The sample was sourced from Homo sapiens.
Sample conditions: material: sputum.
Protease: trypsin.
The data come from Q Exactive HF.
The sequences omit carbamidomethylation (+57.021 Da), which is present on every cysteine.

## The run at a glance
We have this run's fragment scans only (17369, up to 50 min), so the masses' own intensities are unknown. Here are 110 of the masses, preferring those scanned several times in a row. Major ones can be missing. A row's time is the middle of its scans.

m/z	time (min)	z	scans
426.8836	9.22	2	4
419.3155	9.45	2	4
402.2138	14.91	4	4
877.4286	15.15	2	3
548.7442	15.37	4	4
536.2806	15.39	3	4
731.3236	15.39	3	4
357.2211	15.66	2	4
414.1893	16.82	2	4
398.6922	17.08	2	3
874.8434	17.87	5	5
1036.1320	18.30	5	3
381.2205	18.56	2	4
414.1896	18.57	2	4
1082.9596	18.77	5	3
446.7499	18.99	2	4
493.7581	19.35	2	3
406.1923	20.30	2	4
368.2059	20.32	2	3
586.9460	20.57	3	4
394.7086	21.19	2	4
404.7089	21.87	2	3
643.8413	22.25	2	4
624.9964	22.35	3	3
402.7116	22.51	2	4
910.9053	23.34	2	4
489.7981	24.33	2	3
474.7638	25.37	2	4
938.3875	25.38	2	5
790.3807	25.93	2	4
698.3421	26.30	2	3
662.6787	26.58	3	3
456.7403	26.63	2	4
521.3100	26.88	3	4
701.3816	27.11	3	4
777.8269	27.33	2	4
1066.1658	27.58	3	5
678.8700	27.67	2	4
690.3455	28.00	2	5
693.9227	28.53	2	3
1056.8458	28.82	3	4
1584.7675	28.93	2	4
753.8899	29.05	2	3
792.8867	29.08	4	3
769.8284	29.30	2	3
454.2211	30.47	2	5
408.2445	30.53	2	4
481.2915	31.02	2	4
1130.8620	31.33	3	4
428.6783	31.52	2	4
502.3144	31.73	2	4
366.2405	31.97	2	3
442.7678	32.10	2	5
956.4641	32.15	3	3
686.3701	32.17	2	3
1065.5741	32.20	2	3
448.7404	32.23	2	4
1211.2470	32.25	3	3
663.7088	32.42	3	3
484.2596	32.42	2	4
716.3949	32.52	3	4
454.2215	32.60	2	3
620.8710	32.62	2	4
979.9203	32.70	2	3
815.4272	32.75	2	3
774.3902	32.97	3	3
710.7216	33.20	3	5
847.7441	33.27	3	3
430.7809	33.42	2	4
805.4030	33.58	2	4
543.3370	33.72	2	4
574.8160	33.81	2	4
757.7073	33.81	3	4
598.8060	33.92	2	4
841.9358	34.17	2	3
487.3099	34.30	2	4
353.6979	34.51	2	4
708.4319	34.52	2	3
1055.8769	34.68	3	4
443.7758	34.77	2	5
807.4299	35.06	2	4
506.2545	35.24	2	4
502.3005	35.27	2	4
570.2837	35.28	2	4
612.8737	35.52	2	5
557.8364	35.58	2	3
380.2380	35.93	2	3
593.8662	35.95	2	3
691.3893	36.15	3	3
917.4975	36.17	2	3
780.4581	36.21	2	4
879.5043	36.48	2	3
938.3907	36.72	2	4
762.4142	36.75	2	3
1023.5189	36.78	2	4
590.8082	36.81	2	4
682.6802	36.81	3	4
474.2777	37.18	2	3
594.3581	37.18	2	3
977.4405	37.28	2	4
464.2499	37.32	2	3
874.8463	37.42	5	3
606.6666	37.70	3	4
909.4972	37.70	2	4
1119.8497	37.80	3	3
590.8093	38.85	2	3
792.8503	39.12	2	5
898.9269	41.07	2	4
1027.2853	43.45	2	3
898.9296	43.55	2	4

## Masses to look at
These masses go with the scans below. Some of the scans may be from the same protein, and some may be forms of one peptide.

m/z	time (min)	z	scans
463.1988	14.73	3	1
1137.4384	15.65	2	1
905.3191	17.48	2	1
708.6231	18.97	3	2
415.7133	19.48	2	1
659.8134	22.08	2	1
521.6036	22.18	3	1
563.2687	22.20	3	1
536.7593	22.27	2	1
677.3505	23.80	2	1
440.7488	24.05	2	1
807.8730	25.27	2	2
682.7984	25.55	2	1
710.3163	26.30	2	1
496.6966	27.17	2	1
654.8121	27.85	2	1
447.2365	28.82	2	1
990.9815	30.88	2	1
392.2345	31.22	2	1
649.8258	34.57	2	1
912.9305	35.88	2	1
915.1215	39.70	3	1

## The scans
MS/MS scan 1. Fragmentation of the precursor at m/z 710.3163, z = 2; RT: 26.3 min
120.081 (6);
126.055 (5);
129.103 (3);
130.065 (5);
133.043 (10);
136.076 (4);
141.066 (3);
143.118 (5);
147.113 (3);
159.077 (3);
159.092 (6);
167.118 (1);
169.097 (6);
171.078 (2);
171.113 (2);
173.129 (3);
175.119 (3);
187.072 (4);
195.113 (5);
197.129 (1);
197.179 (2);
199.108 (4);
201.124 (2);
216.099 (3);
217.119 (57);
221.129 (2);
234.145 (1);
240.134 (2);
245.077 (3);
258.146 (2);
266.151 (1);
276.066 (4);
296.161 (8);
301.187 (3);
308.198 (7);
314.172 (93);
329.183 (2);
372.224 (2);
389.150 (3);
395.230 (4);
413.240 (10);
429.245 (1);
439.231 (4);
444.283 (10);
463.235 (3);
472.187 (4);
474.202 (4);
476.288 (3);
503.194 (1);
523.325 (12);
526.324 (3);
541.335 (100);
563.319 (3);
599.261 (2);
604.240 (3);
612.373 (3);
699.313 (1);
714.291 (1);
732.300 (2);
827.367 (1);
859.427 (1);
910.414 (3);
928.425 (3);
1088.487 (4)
Top candidate: GATGGLCDLTCPPT
Chance of being right: 90%
Labelled peaks: 133.043 -> Imm-C(cam), 199.108 -> y2-H2O, 216.099 -> TGG internal, 217.119 -> y2, 296.161 -> y3-H2O, 314.172 -> y3, 329.183 -> TGGL internal, 389.150 -> LCD internal, 439.231 -> b6-H2O, 474.202 -> y4, 599.261 -> b7-H2O, 714.291 -> b8-H2O, 732.300 -> b8, 827.367 -> b9-H2O, 928.425 -> b10-H2O

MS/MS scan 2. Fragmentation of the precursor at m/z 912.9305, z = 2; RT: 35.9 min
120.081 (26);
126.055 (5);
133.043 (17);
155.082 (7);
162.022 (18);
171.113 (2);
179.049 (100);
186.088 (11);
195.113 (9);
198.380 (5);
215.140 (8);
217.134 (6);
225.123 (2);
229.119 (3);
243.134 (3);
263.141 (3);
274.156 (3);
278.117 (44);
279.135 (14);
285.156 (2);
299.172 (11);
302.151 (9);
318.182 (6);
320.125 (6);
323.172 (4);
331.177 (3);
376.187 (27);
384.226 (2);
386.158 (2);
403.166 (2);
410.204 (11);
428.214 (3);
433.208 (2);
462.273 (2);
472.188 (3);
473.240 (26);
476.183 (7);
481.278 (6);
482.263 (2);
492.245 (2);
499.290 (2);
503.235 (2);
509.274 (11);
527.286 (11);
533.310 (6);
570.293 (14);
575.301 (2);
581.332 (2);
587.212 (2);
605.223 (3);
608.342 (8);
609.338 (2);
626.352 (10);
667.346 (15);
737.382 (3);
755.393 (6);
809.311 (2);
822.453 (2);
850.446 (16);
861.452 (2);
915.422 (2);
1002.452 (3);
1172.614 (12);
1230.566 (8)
Top candidate: ELGQVVECSLDFGLVC
Chance of being right: 99%
Labelled peaks: 120.081 -> Imm-F, 133.043 -> Imm-C(cam), 171.113 -> LG internal, 179.049 -> y1, 186.088 -> GQ internal, 215.140 -> a2, 225.123 -> b2-H2O, 229.119 -> VE internal, 243.134 -> b2, 278.117 -> y2, 285.156 -> GQV internal, 299.172 -> LGQ internal, 318.182 -> FGL internal, 320.125 -> DFG internal, 376.187 -> LDF internal, 384.226 -> GQVV internal, 410.204 -> b4-H2O, 428.214 -> b4, 433.208 -> LDFG internal, 476.183 -> VECS internal, 499.290 -> a5, 509.274 -> b5-H2O, 527.286 -> b5, 608.342 -> b6-H2O, 626.352 -> b6, 737.382 -> b7-H2O, 755.393 -> b7, 915.422 -> b8, 1002.452 -> b9, 1230.566 -> b11

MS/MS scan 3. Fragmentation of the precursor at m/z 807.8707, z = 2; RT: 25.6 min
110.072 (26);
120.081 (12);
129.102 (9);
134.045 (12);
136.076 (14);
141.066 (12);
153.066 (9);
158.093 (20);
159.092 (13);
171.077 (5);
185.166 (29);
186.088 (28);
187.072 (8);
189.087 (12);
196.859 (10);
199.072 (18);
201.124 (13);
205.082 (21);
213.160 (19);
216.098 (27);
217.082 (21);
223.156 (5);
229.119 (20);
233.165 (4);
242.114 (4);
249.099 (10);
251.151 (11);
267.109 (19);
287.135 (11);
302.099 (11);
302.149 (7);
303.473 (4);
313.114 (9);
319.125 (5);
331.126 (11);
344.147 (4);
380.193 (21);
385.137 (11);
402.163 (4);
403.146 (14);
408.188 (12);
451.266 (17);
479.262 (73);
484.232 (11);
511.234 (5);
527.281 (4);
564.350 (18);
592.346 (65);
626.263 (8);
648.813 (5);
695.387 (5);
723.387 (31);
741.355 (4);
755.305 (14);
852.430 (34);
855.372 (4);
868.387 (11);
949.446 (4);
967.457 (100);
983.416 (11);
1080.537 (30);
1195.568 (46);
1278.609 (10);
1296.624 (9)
Top candidate: VIEHIMEDLDTNAD
Chance of being right: 99%
Labelled peaks: 110.072 -> Imm-H, 134.045 -> y1, 158.093 -> NA-CO internal, 185.166 -> a2, 186.088 -> NA internal, 187.072 -> y2-H2O, 189.087 -> DT-CO internal, 199.072 -> DT-H2O internal, 201.124 -> DL-CO internal, 205.082 -> y2, 213.160 -> b2, 216.098 -> TN internal, 217.082 -> DT internal, 223.156 -> HI-CO internal, 229.119 -> DL internal, 249.099 -> EH-H2O internal, 251.151 -> HI internal, 267.109 -> EH internal, 287.135 -> TNA internal, 302.099 -> y3-NH3, 313.114 -> DTN-H2O internal, 319.125 -> y3, 331.126 -> DTN internal, 344.147 -> DLD internal, 380.193 -> IEH internal, 402.163 -> y4-H2O, 403.146 -> y4-NH3, 451.266 -> a4, 479.262 -> b4, 484.232 -> b8++, 511.234 -> EHIM internal, 564.350 -> a5, 592.346 -> b5, 648.813 -> b11++, 723.387 -> b6, 741.355 -> b13++, 852.430 -> b7, 949.446 -> b8-H2O, 967.457 -> b8, 1080.537 -> b9, 1195.568 -> b10, 1278.609 -> b11-H2O, 1296.624 -> b11

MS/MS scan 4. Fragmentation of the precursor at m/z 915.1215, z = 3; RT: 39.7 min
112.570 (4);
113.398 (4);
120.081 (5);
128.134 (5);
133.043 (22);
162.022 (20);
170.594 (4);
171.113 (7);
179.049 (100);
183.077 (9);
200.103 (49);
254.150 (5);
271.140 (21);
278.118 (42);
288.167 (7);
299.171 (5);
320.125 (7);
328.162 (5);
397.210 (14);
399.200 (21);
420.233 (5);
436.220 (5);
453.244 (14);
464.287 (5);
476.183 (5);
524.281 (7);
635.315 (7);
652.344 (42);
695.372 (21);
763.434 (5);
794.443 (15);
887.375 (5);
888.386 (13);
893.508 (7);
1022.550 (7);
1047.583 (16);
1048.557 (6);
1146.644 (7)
Top candidate: AQAQPGVPLGELGQVVECSLDFGLVC
Chance of being right: 90%
Labelled peaks: 120.081 -> Imm-F, 133.043 -> Imm-C(cam), 171.113 -> LG internal, 179.049 -> y1, 183.077 -> b2-NH3, 200.103 -> b2, 254.150 -> PGV internal, 271.140 -> b3, 278.118 -> y2, 299.171 -> LGQ internal, 320.125 -> DFG internal, 328.162 -> QAQ internal, 397.210 -> PLGE internal, 399.200 -> b4, 464.287 -> PGVPL internal, 476.183 -> VECS internal, 635.315 -> b7-NH3, 652.344 -> b7

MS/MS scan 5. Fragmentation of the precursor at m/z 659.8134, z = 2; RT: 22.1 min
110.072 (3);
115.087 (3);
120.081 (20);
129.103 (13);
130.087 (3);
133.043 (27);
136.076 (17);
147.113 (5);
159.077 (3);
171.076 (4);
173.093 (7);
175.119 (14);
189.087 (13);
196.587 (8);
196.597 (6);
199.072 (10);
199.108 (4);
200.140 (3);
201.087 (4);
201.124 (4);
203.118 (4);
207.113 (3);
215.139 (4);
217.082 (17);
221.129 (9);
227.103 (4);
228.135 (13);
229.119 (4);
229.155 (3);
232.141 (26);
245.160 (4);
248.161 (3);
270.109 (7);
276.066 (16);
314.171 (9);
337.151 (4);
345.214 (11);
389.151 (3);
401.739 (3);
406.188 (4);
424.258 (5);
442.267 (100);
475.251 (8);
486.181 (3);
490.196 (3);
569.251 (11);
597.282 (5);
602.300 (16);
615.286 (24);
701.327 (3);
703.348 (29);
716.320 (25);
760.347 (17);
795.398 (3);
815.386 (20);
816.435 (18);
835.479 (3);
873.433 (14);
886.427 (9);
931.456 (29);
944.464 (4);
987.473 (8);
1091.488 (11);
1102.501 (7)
Top candidate: GGLCDLTCPPTK
Chance of being right: 99%
Labelled peaks: 129.103 -> y1-H2O, 130.087 -> y1-NH3, 133.043 -> Imm-C(cam), 147.113 -> y1, 200.140 -> a3, 228.135 -> b3, 248.161 -> y2, 345.214 -> y3, 389.151 -> LCD internal, 424.258 -> y4-H2O, 442.267 -> y4, 490.196 -> CDLT internal, 602.300 -> y5, 703.348 -> y6, 816.435 -> y7, 931.456 -> y8, 1091.488 -> y9

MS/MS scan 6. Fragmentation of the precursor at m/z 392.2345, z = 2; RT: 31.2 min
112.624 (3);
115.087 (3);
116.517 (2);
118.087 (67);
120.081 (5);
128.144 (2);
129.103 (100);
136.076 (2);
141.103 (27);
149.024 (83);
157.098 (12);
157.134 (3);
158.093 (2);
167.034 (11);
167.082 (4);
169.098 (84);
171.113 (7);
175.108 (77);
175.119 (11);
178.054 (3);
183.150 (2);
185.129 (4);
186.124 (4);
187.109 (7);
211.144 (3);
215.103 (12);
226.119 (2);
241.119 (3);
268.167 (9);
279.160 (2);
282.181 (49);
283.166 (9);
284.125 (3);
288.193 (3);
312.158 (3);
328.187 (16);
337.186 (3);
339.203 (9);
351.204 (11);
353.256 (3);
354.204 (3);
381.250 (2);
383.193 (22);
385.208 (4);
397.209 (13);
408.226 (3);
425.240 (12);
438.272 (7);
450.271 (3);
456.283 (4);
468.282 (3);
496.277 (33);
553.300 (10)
Top candidate: VDIPALGV
Chance of being right: 99%
Labelled peaks: 118.087 -> y1, 157.098 -> y2-H2O, 175.108 -> y2, 187.109 -> a2, 215.103 -> b2, 282.181 -> IPA internal, 288.193 -> y3, 328.187 -> b3, 339.203 -> PALG internal, 397.209 -> DIPA internal, 425.240 -> b4, 456.283 -> y5, 468.282 -> a5, 496.277 -> b5

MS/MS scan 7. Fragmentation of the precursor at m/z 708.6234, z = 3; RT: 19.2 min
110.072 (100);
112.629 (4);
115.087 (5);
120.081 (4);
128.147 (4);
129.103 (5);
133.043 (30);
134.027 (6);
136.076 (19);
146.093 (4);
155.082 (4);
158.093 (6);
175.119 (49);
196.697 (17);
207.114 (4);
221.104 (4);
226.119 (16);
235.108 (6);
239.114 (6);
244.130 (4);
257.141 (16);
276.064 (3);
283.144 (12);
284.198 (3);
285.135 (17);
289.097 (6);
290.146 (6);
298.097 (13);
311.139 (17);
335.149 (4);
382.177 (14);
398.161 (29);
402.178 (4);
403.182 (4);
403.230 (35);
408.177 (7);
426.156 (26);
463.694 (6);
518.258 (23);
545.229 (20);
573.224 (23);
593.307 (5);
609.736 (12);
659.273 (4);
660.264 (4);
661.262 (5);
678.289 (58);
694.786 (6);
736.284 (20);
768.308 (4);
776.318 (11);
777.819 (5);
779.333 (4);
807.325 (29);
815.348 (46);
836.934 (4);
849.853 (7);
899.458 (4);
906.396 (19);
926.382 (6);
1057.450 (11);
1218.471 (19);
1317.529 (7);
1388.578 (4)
Top candidate: AGCHFYAVCN(deam)QHCDIDR
Chance of being right: 60%
Other possibilities: AGCHFYAVCNQ(deam)HCDIDR (prob. 40%)
Labelled peaks, assuming the first: 110.072 -> Imm-H, 120.081 -> Imm-F, 133.043 -> Imm-C(cam), 136.076 -> Imm-Y, 158.093 -> y1-NH3, 175.119 -> y1, 207.114 -> YA-CO internal, 235.108 -> YA internal, 257.141 -> HF-CO internal, 276.064 -> CN(deam) internal, 283.144 -> FY-CO internal, 285.135 -> HF internal, 289.097 -> b3, 290.146 -> y2, 298.097 -> CH internal, 311.139 -> FY internal, 382.177 -> FYA internal, 398.161 -> a4, 403.230 -> y3, 408.177 -> y6++, 426.156 -> b4, 463.694 -> y7-NH3++, 518.258 -> y4, 545.229 -> a5, 573.224 -> b5, 609.736 -> y9++, 659.273 -> y10++, 661.262 -> y5-NH3, 678.289 -> y5, 694.786 -> y11++, 736.284 -> b6, 776.318 -> y12++, 779.333 -> a7, 807.325 -> b7, 815.348 -> y6, 849.853 -> y13++, 906.396 -> b8, 926.382 -> y7-NH3, 1218.471 -> y9, 1317.529 -> y10, 1388.578 -> y11

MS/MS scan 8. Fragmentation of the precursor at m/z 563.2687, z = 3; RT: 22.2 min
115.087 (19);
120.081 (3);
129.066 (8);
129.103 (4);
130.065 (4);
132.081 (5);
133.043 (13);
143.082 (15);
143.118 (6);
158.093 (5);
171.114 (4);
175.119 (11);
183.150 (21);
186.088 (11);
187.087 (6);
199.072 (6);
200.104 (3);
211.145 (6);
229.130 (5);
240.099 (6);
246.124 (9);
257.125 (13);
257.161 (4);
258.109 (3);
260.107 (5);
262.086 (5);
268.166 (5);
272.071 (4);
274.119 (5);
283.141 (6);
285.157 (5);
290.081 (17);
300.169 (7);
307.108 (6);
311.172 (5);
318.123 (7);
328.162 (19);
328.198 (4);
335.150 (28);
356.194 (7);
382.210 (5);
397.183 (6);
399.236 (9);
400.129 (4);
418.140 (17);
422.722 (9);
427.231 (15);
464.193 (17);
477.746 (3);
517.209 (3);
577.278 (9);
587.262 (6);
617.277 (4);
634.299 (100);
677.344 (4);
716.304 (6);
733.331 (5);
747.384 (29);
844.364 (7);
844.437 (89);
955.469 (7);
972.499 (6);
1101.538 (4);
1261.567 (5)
Top candidate: AAGGAVCEQPLGLECR
Chance of being right: 99%
Labelled peaks: 115.087 -> a2, 129.066 -> AG internal, 133.043 -> Imm-C(cam), 143.082 -> b2, 143.118 -> AV-CO internal, 158.093 -> y1-NH3, 171.114 -> AV internal, 175.119 -> y1, 183.150 -> PL-CO internal, 186.088 -> AGG internal, 200.104 -> b3, 211.145 -> PL internal, 229.130 -> a4, 240.099 -> EQ-H2O internal, 257.125 -> b4, 258.109 -> EQ internal, 260.107 -> VC internal, 262.086 -> CE-CO internal, 268.166 -> PLG internal, 272.071 -> CE-H2O internal, 285.157 -> GGAV internal, 290.081 -> CE internal, 300.169 -> a5, 318.123 -> y2-NH3, 328.162 -> b5, 335.150 -> y2, 399.236 -> a6, 400.129 -> CEQ-H2O internal, 418.140 -> CEQ internal, 422.722 -> y7++, 427.231 -> b6, 464.193 -> y3, 477.746 -> y8-H2O++, 517.209 -> VCEQ internal, 577.278 -> y4, 587.262 -> b7, 617.277 -> y5-NH3, 634.299 -> y5, 716.304 -> b8, 747.384 -> y6, 844.364 -> b9, 844.437 -> y7, 955.469 -> y8-NH3, 972.499 -> y8, 1101.538 -> y9, 1261.567 -> y10

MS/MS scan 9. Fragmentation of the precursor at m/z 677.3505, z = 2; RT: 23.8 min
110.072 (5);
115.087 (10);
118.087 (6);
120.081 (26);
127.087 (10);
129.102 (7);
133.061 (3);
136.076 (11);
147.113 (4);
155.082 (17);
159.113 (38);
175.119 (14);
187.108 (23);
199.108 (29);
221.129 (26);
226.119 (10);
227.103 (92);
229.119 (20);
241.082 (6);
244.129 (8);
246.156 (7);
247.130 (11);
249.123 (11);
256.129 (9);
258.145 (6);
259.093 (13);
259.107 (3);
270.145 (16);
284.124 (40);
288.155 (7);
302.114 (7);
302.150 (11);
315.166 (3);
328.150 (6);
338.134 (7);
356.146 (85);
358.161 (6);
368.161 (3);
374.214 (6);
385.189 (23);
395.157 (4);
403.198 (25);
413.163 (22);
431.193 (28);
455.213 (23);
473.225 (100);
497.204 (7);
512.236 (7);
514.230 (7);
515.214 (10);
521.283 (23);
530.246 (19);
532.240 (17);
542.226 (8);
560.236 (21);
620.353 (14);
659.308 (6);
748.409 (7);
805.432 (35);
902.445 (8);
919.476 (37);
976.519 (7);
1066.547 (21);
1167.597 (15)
Top candidate: SVTFNGQVFQAR
Chance of being right: 99%
Labelled peaks: 120.081 -> Imm-F, 159.113 -> a2, 175.119 -> y1, 187.108 -> b2, 246.156 -> y2, 270.145 -> b3-H2O, 288.155 -> b3, 374.214 -> y3, 521.283 -> y4, 532.240 -> b5-NH3, 620.353 -> y5, 748.409 -> y6, 805.432 -> y7, 902.445 -> y8-NH3, 919.476 -> y8, 1066.547 -> y9, 1167.597 -> y10

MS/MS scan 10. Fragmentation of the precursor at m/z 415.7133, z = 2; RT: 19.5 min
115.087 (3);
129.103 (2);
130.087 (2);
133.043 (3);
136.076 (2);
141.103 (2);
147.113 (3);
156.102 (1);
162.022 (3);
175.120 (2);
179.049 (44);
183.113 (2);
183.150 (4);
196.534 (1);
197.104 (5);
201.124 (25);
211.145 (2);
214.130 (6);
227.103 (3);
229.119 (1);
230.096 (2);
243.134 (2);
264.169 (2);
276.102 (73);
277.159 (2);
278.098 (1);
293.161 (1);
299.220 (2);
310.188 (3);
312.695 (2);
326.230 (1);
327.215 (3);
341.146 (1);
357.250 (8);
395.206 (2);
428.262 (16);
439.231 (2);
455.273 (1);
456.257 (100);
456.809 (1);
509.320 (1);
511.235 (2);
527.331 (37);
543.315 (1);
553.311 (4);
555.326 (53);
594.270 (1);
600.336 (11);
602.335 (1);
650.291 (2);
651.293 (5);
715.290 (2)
Top candidate: GRLEVPC
Chance of being right: 98%
Labelled peaks: 133.043 -> Imm-C(cam), 179.049 -> y1, 197.104 -> b2-NH3, 201.124 -> EV-CO internal, 214.130 -> b2, 229.119 -> EV internal, 243.134 -> LE internal, 276.102 -> y2, 299.220 -> a3, 310.188 -> b3-NH3, 327.215 -> b3, 428.262 -> a4, 439.231 -> b4-NH3, 456.257 -> b4, 527.331 -> a5, 555.326 -> b5

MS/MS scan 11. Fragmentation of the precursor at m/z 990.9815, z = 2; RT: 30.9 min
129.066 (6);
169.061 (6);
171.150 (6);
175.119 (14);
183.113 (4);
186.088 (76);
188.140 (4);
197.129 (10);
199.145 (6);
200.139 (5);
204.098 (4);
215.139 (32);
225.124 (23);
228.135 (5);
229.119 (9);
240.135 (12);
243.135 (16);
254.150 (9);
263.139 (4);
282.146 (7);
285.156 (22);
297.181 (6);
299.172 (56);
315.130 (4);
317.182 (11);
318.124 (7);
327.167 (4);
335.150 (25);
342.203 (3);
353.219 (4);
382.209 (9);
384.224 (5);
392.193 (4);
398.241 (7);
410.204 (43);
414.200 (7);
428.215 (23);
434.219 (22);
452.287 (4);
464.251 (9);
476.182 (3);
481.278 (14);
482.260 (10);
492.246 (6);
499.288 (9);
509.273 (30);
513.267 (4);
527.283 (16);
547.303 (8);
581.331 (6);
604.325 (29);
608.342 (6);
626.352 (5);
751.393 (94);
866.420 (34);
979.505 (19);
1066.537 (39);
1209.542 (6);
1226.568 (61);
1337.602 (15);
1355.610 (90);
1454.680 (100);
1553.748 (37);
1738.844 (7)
Compared with scan 2, the neutral mass is about 156.10 Da heavier. The peaks in common include scan 2's b2, b4, b5 and b6. Moved by the same mass: that scan's y1 to 335.150 (y2 here), y2 to 434.219 (y3 here).
Top candidate: ELGQVVECSLDFGLVCR
Chance of being right: 99%
Labelled peaks: 171.150 -> VV-CO internal, 175.119 -> y1, 186.088 -> GQ internal, 199.145 -> VV internal, 200.139 -> QV-CO internal, 215.139 -> a2, 225.124 -> b2-H2O, 228.135 -> QV internal, 229.119 -> VE internal, 243.135 -> b2, 282.146 -> b3-H2O, 285.156 -> GQV internal, 299.172 -> LGQ internal, 318.124 -> y2-NH3, 335.150 -> y2, 384.224 -> GQVV internal, 398.241 -> LGQV internal, 410.204 -> b4-H2O, 428.215 -> b4, 434.219 -> y3, 476.182 -> VECS internal, 499.288 -> a5, 509.273 -> b5-H2O, 527.283 -> b5, 547.303 -> y4, 604.325 -> y5, 608.342 -> b6-H2O, 626.352 -> b6, 751.393 -> y6, 866.420 -> y7, 979.505 -> y8, 1066.537 -> y9, 1209.542 -> y10-NH3, 1226.568 -> y10, 1337.602 -> y11-H2O, 1355.610 -> y11, 1454.680 -> y12, 1553.748 -> y13

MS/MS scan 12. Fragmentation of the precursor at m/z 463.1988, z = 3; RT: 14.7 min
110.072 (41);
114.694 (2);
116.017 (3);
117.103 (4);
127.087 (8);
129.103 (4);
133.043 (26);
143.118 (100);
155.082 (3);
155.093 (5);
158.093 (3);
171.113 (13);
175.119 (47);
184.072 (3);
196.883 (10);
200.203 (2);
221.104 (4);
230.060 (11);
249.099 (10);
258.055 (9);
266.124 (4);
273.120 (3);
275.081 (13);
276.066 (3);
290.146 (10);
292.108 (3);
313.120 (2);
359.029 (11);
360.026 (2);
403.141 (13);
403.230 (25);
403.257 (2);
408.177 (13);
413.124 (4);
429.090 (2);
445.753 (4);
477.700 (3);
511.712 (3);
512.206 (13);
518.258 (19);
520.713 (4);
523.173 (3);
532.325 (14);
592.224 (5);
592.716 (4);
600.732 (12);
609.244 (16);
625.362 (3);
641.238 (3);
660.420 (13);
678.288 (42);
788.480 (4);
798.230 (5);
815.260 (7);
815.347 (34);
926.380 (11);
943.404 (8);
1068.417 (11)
Top candidate: AVCNQHCDIDR
Chance of being right: 99%
Labelled peaks: 110.072 -> Imm-H, 133.043 -> Imm-C(cam), 143.118 -> a2, 158.093 -> y1-NH3, 171.113 -> b2, 175.119 -> y1, 266.124 -> QH internal, 273.120 -> y2-NH3, 275.081 -> CN internal, 276.066 -> CD internal, 290.146 -> y2, 403.141 -> CNQ internal, 403.230 -> y3, 408.177 -> y6++, 413.124 -> HCD internal, 518.258 -> y4, 520.713 -> y8-NH3++, 600.732 -> y9-NH3++, 609.244 -> y9++, 678.288 -> y5, 815.347 -> y6, 926.380 -> y7-NH3, 943.404 -> y7

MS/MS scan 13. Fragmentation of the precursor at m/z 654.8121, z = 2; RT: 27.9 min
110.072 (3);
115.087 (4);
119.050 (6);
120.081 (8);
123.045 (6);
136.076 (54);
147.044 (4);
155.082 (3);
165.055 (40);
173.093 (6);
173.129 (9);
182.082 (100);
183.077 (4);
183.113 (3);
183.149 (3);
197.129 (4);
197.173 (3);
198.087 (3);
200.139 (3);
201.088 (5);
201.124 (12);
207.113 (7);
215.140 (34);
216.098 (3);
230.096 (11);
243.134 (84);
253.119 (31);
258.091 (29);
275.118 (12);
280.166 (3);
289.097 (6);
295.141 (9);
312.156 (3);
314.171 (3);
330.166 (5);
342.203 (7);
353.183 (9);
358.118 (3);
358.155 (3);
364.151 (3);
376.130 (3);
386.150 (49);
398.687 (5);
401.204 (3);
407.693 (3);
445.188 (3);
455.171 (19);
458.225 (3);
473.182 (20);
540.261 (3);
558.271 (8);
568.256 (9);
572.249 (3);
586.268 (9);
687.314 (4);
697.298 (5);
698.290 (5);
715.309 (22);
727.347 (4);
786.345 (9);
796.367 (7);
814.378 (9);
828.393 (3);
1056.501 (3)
Top candidate: LEVPCQSLEAY
Chance of being right: 99%
Labelled peaks: 136.076 -> Imm-Y, 173.093 -> EA-CO internal, 173.129 -> SL-CO internal, 182.082 -> y1, 183.077 -> EA-H2O internal, 183.113 -> SL-H2O internal, 197.129 -> VP internal, 198.087 -> QS-H2O internal, 201.088 -> EA internal, 201.124 -> SL internal, 215.140 -> a2, 216.098 -> QS internal, 230.096 -> PC-CO internal, 243.134 -> b2, 253.119 -> y2, 258.091 -> PC internal, 289.097 -> CQ internal, 312.156 -> SLE-H2O internal, 314.171 -> LEA internal, 330.166 -> SLE internal, 342.203 -> b3, 358.118 -> CQS-H2O internal, 364.151 -> y3-H2O, 376.130 -> CQS internal, 386.150 -> PCQ internal, 401.204 -> SLEA internal, 458.225 -> QSLE internal, 473.182 -> PCQS internal, 586.268 -> PCQSL internal, 715.309 -> PCQSLE internal, 727.347 -> b6, 796.367 -> b7-H2O, 814.378 -> b7, 1056.501 -> b9

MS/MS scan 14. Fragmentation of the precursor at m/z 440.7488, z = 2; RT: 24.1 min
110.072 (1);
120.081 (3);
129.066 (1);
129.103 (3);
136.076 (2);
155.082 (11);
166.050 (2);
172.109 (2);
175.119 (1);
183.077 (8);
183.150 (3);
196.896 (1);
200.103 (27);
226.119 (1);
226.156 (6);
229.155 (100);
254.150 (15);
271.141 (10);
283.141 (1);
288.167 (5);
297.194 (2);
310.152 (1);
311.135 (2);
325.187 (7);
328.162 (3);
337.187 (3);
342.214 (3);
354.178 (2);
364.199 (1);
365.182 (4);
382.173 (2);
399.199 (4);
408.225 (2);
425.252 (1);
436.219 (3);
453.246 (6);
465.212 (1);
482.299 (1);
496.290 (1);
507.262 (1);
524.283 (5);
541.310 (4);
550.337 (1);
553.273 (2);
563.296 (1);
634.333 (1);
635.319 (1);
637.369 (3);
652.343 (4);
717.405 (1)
Compared with scan 4, this peptide measures about 1862.86 Da lighter. Shared peaks include that scan's b2, b3, b4 and b7.
Top candidate: AQAQPGVPL
Chance of being right: 98%
Labelled peaks: 155.082 -> PG internal, 172.109 -> a2, 183.077 -> b2-NH3, 200.103 -> b2, 226.119 -> QP internal, 229.155 -> y2, 254.150 -> PGV internal, 271.141 -> b3, 283.141 -> QPG internal, 328.162 -> QAQ internal, 354.178 -> AQPG internal, 382.173 -> b4-NH3, 399.199 -> b4, 482.299 -> y5, 553.273 -> b6, 634.333 -> b7-H2O, 635.319 -> b7-NH3, 652.343 -> b7

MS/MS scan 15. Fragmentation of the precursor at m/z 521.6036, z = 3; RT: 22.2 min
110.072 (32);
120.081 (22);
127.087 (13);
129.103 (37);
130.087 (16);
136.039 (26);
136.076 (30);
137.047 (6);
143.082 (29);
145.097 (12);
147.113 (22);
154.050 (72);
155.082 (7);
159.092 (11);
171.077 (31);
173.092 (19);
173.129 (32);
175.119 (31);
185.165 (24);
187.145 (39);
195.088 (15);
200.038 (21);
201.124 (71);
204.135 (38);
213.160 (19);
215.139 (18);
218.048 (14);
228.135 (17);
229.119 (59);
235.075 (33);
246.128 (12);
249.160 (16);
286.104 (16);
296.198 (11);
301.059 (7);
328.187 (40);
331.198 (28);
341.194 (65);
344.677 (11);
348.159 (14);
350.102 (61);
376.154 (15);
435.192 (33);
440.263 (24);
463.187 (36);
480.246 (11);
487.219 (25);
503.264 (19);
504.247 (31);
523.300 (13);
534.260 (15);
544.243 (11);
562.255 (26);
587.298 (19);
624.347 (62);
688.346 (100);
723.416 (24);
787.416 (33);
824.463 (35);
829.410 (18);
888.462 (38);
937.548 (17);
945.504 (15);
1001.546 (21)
Top candidate: SM(ox)DIVLTVTM(ox)VHGK
Chance of being right: 99%
Labelled peaks: 110.072 -> Imm-H, 129.103 -> y1-H2O, 130.087 -> y1-NH3, 147.113 -> y1, 171.077 -> b2-CH4SO, 204.135 -> y2, 235.075 -> b2, 286.104 -> b3-CH4SO, 328.187 -> DIV internal, 341.194 -> y3, 344.677 -> y6++, 348.159 -> VTM(ox) internal, 350.102 -> b3, 376.154 -> M(ox)DI internal, 435.192 -> a4, 440.263 -> y4, 463.187 -> b4, 523.300 -> y5-CH4SO, 534.260 -> a5, 544.243 -> b5-H2O, 562.255 -> b5, 587.298 -> y5, 624.347 -> y6-CH4SO, 688.346 -> y6, 723.416 -> y7-CH4SO, 787.416 -> y7, 824.463 -> y8-CH4SO, 888.462 -> y8, 937.548 -> y9-CH4SO, 1001.546 -> y9

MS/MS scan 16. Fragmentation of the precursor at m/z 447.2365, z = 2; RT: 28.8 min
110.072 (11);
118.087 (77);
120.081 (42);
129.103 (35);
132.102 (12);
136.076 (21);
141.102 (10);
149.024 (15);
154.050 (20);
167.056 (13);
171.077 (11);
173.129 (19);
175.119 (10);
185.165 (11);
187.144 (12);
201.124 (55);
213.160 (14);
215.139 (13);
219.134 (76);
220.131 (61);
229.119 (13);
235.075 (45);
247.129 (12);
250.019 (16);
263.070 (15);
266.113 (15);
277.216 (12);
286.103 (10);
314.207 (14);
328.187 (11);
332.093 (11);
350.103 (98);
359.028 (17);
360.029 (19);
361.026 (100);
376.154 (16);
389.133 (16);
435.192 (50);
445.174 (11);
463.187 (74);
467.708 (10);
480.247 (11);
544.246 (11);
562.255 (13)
Compared with scan 15, the neutral mass is about 669.33 Da lighter. The peaks in common include scan 15's b2, b3, b4 and b5. Shifted by that mass: scan 15's y7 to 118.087 (y1 here), y8 to 219.134 (y2 here).
Top candidate: SM(ox)DIVLTV
Chance of being right: 99%
Labelled peaks: 118.087 -> y1, 171.077 -> b2-CH4SO, 185.165 -> IV-CO internal, 187.144 -> LT-CO internal, 201.124 -> y2-H2O, 213.160 -> IV internal, 215.139 -> LT internal, 219.134 -> y2, 229.119 -> DI internal, 235.075 -> b2, 263.070 -> M(ox)D internal, 286.103 -> b3-CH4SO, 314.207 -> y3-H2O, 328.187 -> DIV internal, 332.093 -> b3-H2O, 350.103 -> b3, 376.154 -> M(ox)DI internal, 435.192 -> a4, 445.174 -> b4-H2O, 463.187 -> b4, 544.246 -> b5-H2O, 562.255 -> b5

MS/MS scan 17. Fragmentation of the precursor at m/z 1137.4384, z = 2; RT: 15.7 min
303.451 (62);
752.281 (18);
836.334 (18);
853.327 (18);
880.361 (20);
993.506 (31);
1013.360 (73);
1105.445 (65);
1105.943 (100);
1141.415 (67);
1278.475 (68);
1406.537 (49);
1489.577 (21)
Top candidate: YSAEAQAM(ox)QHQCTCCQER
Chance of being right: 90%
Labelled peaks: 752.281 -> y5, 853.327 -> y6, 1013.360 -> y7, 1105.445 -> parent-CH4SO++, 1105.943 -> parent-CH4SO++ isotope, 1141.415 -> y8, 1278.475 -> y9, 1406.537 -> y10, 1489.577 -> y11-CH4SO

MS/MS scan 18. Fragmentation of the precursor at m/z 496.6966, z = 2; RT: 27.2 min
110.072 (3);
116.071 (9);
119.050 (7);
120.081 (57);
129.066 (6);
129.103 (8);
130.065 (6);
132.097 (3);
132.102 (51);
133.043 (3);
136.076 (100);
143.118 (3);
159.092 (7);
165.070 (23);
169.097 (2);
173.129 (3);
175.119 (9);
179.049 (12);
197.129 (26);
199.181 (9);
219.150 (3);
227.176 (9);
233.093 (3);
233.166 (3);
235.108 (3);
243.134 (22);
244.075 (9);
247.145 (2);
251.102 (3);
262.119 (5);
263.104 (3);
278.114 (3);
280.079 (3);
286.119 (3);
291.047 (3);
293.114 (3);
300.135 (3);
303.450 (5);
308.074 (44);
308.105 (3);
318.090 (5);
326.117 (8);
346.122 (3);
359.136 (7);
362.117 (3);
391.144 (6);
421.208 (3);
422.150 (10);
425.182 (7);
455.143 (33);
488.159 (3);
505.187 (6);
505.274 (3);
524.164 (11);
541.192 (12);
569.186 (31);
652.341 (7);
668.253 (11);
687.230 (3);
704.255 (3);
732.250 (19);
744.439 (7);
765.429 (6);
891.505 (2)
Top candidate: M(ox)CFNYEI
Chance of being right: 98%
Labelled peaks: 120.081 -> Imm-F, 132.102 -> y1, 133.043 -> Imm-C(cam), 136.076 -> Imm-Y, 243.134 -> y2-H2O, 244.075 -> b2-CH4SO, 262.119 -> FN internal, 278.114 -> NY internal, 280.079 -> a2, 293.114 -> YE internal, 308.074 -> b2, 308.105 -> CF internal, 391.144 -> b3-CH4SO, 422.150 -> CFN internal, 425.182 -> FNY internal, 455.143 -> b3, 505.187 -> b4-CH4SO, 541.192 -> a4, 569.186 -> b4, 668.253 -> b5-CH4SO, 704.255 -> a5, 732.250 -> b5

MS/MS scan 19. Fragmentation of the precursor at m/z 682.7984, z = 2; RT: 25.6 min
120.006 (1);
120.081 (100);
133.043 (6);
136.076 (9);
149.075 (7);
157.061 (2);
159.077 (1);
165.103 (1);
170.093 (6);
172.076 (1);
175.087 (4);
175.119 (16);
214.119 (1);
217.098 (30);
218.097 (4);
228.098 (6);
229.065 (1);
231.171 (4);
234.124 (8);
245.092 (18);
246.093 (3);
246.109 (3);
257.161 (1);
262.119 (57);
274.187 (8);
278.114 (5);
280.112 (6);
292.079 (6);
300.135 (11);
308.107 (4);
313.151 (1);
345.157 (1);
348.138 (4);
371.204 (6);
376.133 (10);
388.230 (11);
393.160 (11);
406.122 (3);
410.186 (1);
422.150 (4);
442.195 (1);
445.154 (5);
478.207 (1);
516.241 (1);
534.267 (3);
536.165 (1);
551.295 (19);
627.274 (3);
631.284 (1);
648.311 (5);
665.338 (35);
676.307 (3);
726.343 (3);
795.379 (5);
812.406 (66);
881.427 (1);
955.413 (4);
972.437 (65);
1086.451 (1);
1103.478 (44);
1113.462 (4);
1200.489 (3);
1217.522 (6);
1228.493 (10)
Top candidate: FNMCFNYNVR
Chance of being right: 99%
Labelled peaks: 120.081 -> Imm-F, 133.043 -> Imm-C(cam), 136.076 -> Imm-Y, 175.119 -> y1, 214.119 -> NV internal, 218.097 -> NM-CO internal, 234.124 -> a2, 245.092 -> b2-NH3, 246.093 -> NM internal, 257.161 -> y2-NH3, 262.119 -> b2, 274.187 -> y2, 278.114 -> NY internal, 280.112 -> CF-CO internal, 292.079 -> MC internal, 308.107 -> CF internal, 371.204 -> y3-NH3, 376.133 -> b3-NH3, 388.230 -> y3, 393.160 -> b3, 406.122 -> NMC internal, 422.150 -> CFN internal, 478.207 -> y7-NH3++, 534.267 -> y4-NH3, 536.165 -> b4-NH3, 551.295 -> y4, 648.311 -> y5-NH3, 665.338 -> y5, 795.379 -> y6-NH3, 812.406 -> y6, 955.413 -> y7-NH3, 972.437 -> y7, 1086.451 -> y8-NH3, 1103.478 -> y8, 1200.489 -> y9-NH3, 1217.522 -> y9

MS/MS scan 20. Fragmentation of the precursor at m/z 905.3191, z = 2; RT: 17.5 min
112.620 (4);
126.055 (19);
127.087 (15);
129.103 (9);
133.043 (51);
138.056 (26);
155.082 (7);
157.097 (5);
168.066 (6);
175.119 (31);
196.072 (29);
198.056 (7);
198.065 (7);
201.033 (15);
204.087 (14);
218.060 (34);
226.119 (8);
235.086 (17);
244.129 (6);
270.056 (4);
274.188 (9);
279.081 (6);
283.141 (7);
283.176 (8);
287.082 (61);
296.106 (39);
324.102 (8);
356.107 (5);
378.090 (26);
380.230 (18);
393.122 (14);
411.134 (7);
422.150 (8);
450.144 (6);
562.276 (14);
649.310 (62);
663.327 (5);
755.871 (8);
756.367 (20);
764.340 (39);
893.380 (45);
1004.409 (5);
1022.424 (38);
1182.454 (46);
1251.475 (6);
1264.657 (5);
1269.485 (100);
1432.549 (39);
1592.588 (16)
Top candidate: GCCYSCEEDSCQVR
Chance of being right: 99%
Labelled peaks: 133.043 -> Imm-C(cam), 175.119 -> y1, 218.060 -> b2, 274.188 -> y2, 296.106 -> CY-CO internal, 324.102 -> CY internal, 378.090 -> b3, 393.122 -> CYS-H2O internal, 411.134 -> CYS internal, 562.276 -> y4, 649.310 -> y5, 764.340 -> y6, 893.380 -> y7, 1004.409 -> y8-H2O, 1022.424 -> y8, 1182.454 -> y9, 1251.475 -> y10-H2O, 1269.485 -> y10, 1432.549 -> y11, 1592.588 -> y12

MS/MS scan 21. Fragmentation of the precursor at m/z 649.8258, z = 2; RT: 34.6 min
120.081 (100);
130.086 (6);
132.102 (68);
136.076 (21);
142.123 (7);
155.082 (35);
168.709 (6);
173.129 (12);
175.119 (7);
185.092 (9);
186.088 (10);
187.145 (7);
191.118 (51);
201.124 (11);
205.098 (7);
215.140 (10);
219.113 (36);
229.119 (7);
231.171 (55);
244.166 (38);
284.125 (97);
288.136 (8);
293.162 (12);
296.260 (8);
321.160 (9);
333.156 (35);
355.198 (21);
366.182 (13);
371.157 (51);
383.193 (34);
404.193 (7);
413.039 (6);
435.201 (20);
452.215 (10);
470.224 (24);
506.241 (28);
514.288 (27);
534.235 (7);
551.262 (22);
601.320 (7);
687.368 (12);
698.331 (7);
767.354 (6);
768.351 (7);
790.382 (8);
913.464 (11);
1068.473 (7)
Top candidate: AFGQFFSPGEVI
Chance of being right: 99%
Labelled peaks: 120.081 -> Imm-F, 132.102 -> y1, 191.118 -> a2, 219.113 -> b2, 231.171 -> y2, 284.125 -> PGE internal, 333.156 -> FGQ internal, 371.157 -> SPGE internal, 383.193 -> PGEV internal, 404.193 -> b4, 514.288 -> y5, 534.235 -> b5-NH3, 551.262 -> b5, 601.320 -> y6, 698.331 -> b6, 767.354 -> b7-H2O, 1068.473 -> b10

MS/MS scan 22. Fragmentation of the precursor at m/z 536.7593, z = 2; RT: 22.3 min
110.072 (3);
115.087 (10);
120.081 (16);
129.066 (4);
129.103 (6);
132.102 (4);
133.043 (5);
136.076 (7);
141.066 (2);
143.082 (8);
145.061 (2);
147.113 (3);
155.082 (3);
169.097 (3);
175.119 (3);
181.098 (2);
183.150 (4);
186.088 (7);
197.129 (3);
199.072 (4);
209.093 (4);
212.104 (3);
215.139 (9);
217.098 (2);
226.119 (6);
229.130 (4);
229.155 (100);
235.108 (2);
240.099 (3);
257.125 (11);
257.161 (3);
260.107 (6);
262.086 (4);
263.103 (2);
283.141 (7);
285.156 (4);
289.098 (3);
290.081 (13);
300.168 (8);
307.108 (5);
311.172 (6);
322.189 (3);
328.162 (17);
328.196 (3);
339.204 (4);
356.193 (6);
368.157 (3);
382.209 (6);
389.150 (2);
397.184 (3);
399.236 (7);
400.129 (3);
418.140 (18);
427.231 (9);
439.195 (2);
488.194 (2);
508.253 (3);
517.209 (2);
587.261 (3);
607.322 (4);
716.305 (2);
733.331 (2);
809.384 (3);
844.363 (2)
Against scan 8, the neutral mass is about 615.28 Da lighter. Shared peaks include scan 8's b2, b4, b5, b6, b7, b8 and b9. Shifted by that mass: scan 8's y6 to 132.102 (y1 here), y7 to 229.155 (y2 here).
Top candidate: AAGGAVCEQPL
Chance of being right: 99%
Labelled peaks: 115.087 -> a2, 129.066 -> AG internal, 132.102 -> y1, 133.043 -> Imm-C(cam), 143.082 -> b2, 186.088 -> AGG internal, 226.119 -> QP internal, 229.130 -> a4, 229.155 -> y2, 257.125 -> b4, 260.107 -> VC internal, 262.086 -> CE-CO internal, 285.156 -> GGAV internal, 290.081 -> CE internal, 300.168 -> a5, 328.162 -> b5, 339.204 -> y3-H2O, 389.150 -> VCE internal, 399.236 -> a6, 400.129 -> CEQ-H2O internal, 418.140 -> CEQ internal, 427.231 -> b6, 517.209 -> VCEQ internal, 587.261 -> b7, 716.305 -> b8, 844.363 -> b9

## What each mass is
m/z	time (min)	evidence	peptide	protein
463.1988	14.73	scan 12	AVCNQHCDIDR	MUC5B
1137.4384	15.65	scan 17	YSAEAQAM(ox)QHQCTCCQER	MUC5B
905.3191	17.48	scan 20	GCCYSCEEDSCQVR	MUC5B
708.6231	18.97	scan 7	AGCHFYAVCN(deam)QHCDIDR (site uncertain)	MUC5B
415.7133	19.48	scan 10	GRLEVPC	MUC5B
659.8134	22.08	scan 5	GGLCDLTCPPTK	MUC5B
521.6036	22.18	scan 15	SM(ox)DIVLTVTM(ox)VHGK	MUC5B
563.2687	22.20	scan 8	AAGGAVCEQPLGLECR	MUC5B
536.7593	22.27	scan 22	AAGGAVCEQPL	MUC5B
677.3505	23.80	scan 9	SVTFNGQVFQAR	MUC5B
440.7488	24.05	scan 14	AQAQPGVPL	MUC5B
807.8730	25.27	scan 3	VIEHIMEDLDTNAD	S100A9
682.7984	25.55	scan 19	FNMCFNYNVR	MUC5B
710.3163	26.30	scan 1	GATGGLCDLTCPPT	MUC5B
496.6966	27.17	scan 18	M(ox)CFNYEI	MUC5B
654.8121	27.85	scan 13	LEVPCQSLEAY	MUC5B
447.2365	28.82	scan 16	SM(ox)DIVLTV	MUC5B
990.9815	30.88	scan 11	ELGQVVECSLDFGLVCR	MUC5B
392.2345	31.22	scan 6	VDIPALGV	MUC5B
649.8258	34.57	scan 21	AFGQFFSPGEVI	MUC5B
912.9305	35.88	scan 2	ELGQVVECSLDFGLVC	MUC5B
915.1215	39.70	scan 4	AQAQPGVPLGELGQVVECSLDFGLVC	MUC5B

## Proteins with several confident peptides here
- Scans 1, 2, 4, 5, 6, 7, 8, 9, 10, 11, 12, 13, 14, 15, 16, 17, 18, 19, 20, 21 and 22: 21 peptides of Mucin-5B (MUC5B, Q9HC84). These scans cover residues 1866-1875, 2346-2370, 2372-2388, 2398-2404, 4176-4201, 4947-4958, 4965-4981, 5142-5155, 5188-5207, 5322-5334, 5349-5363, 5648-5661 and 5691-5708 of its 5762 residues.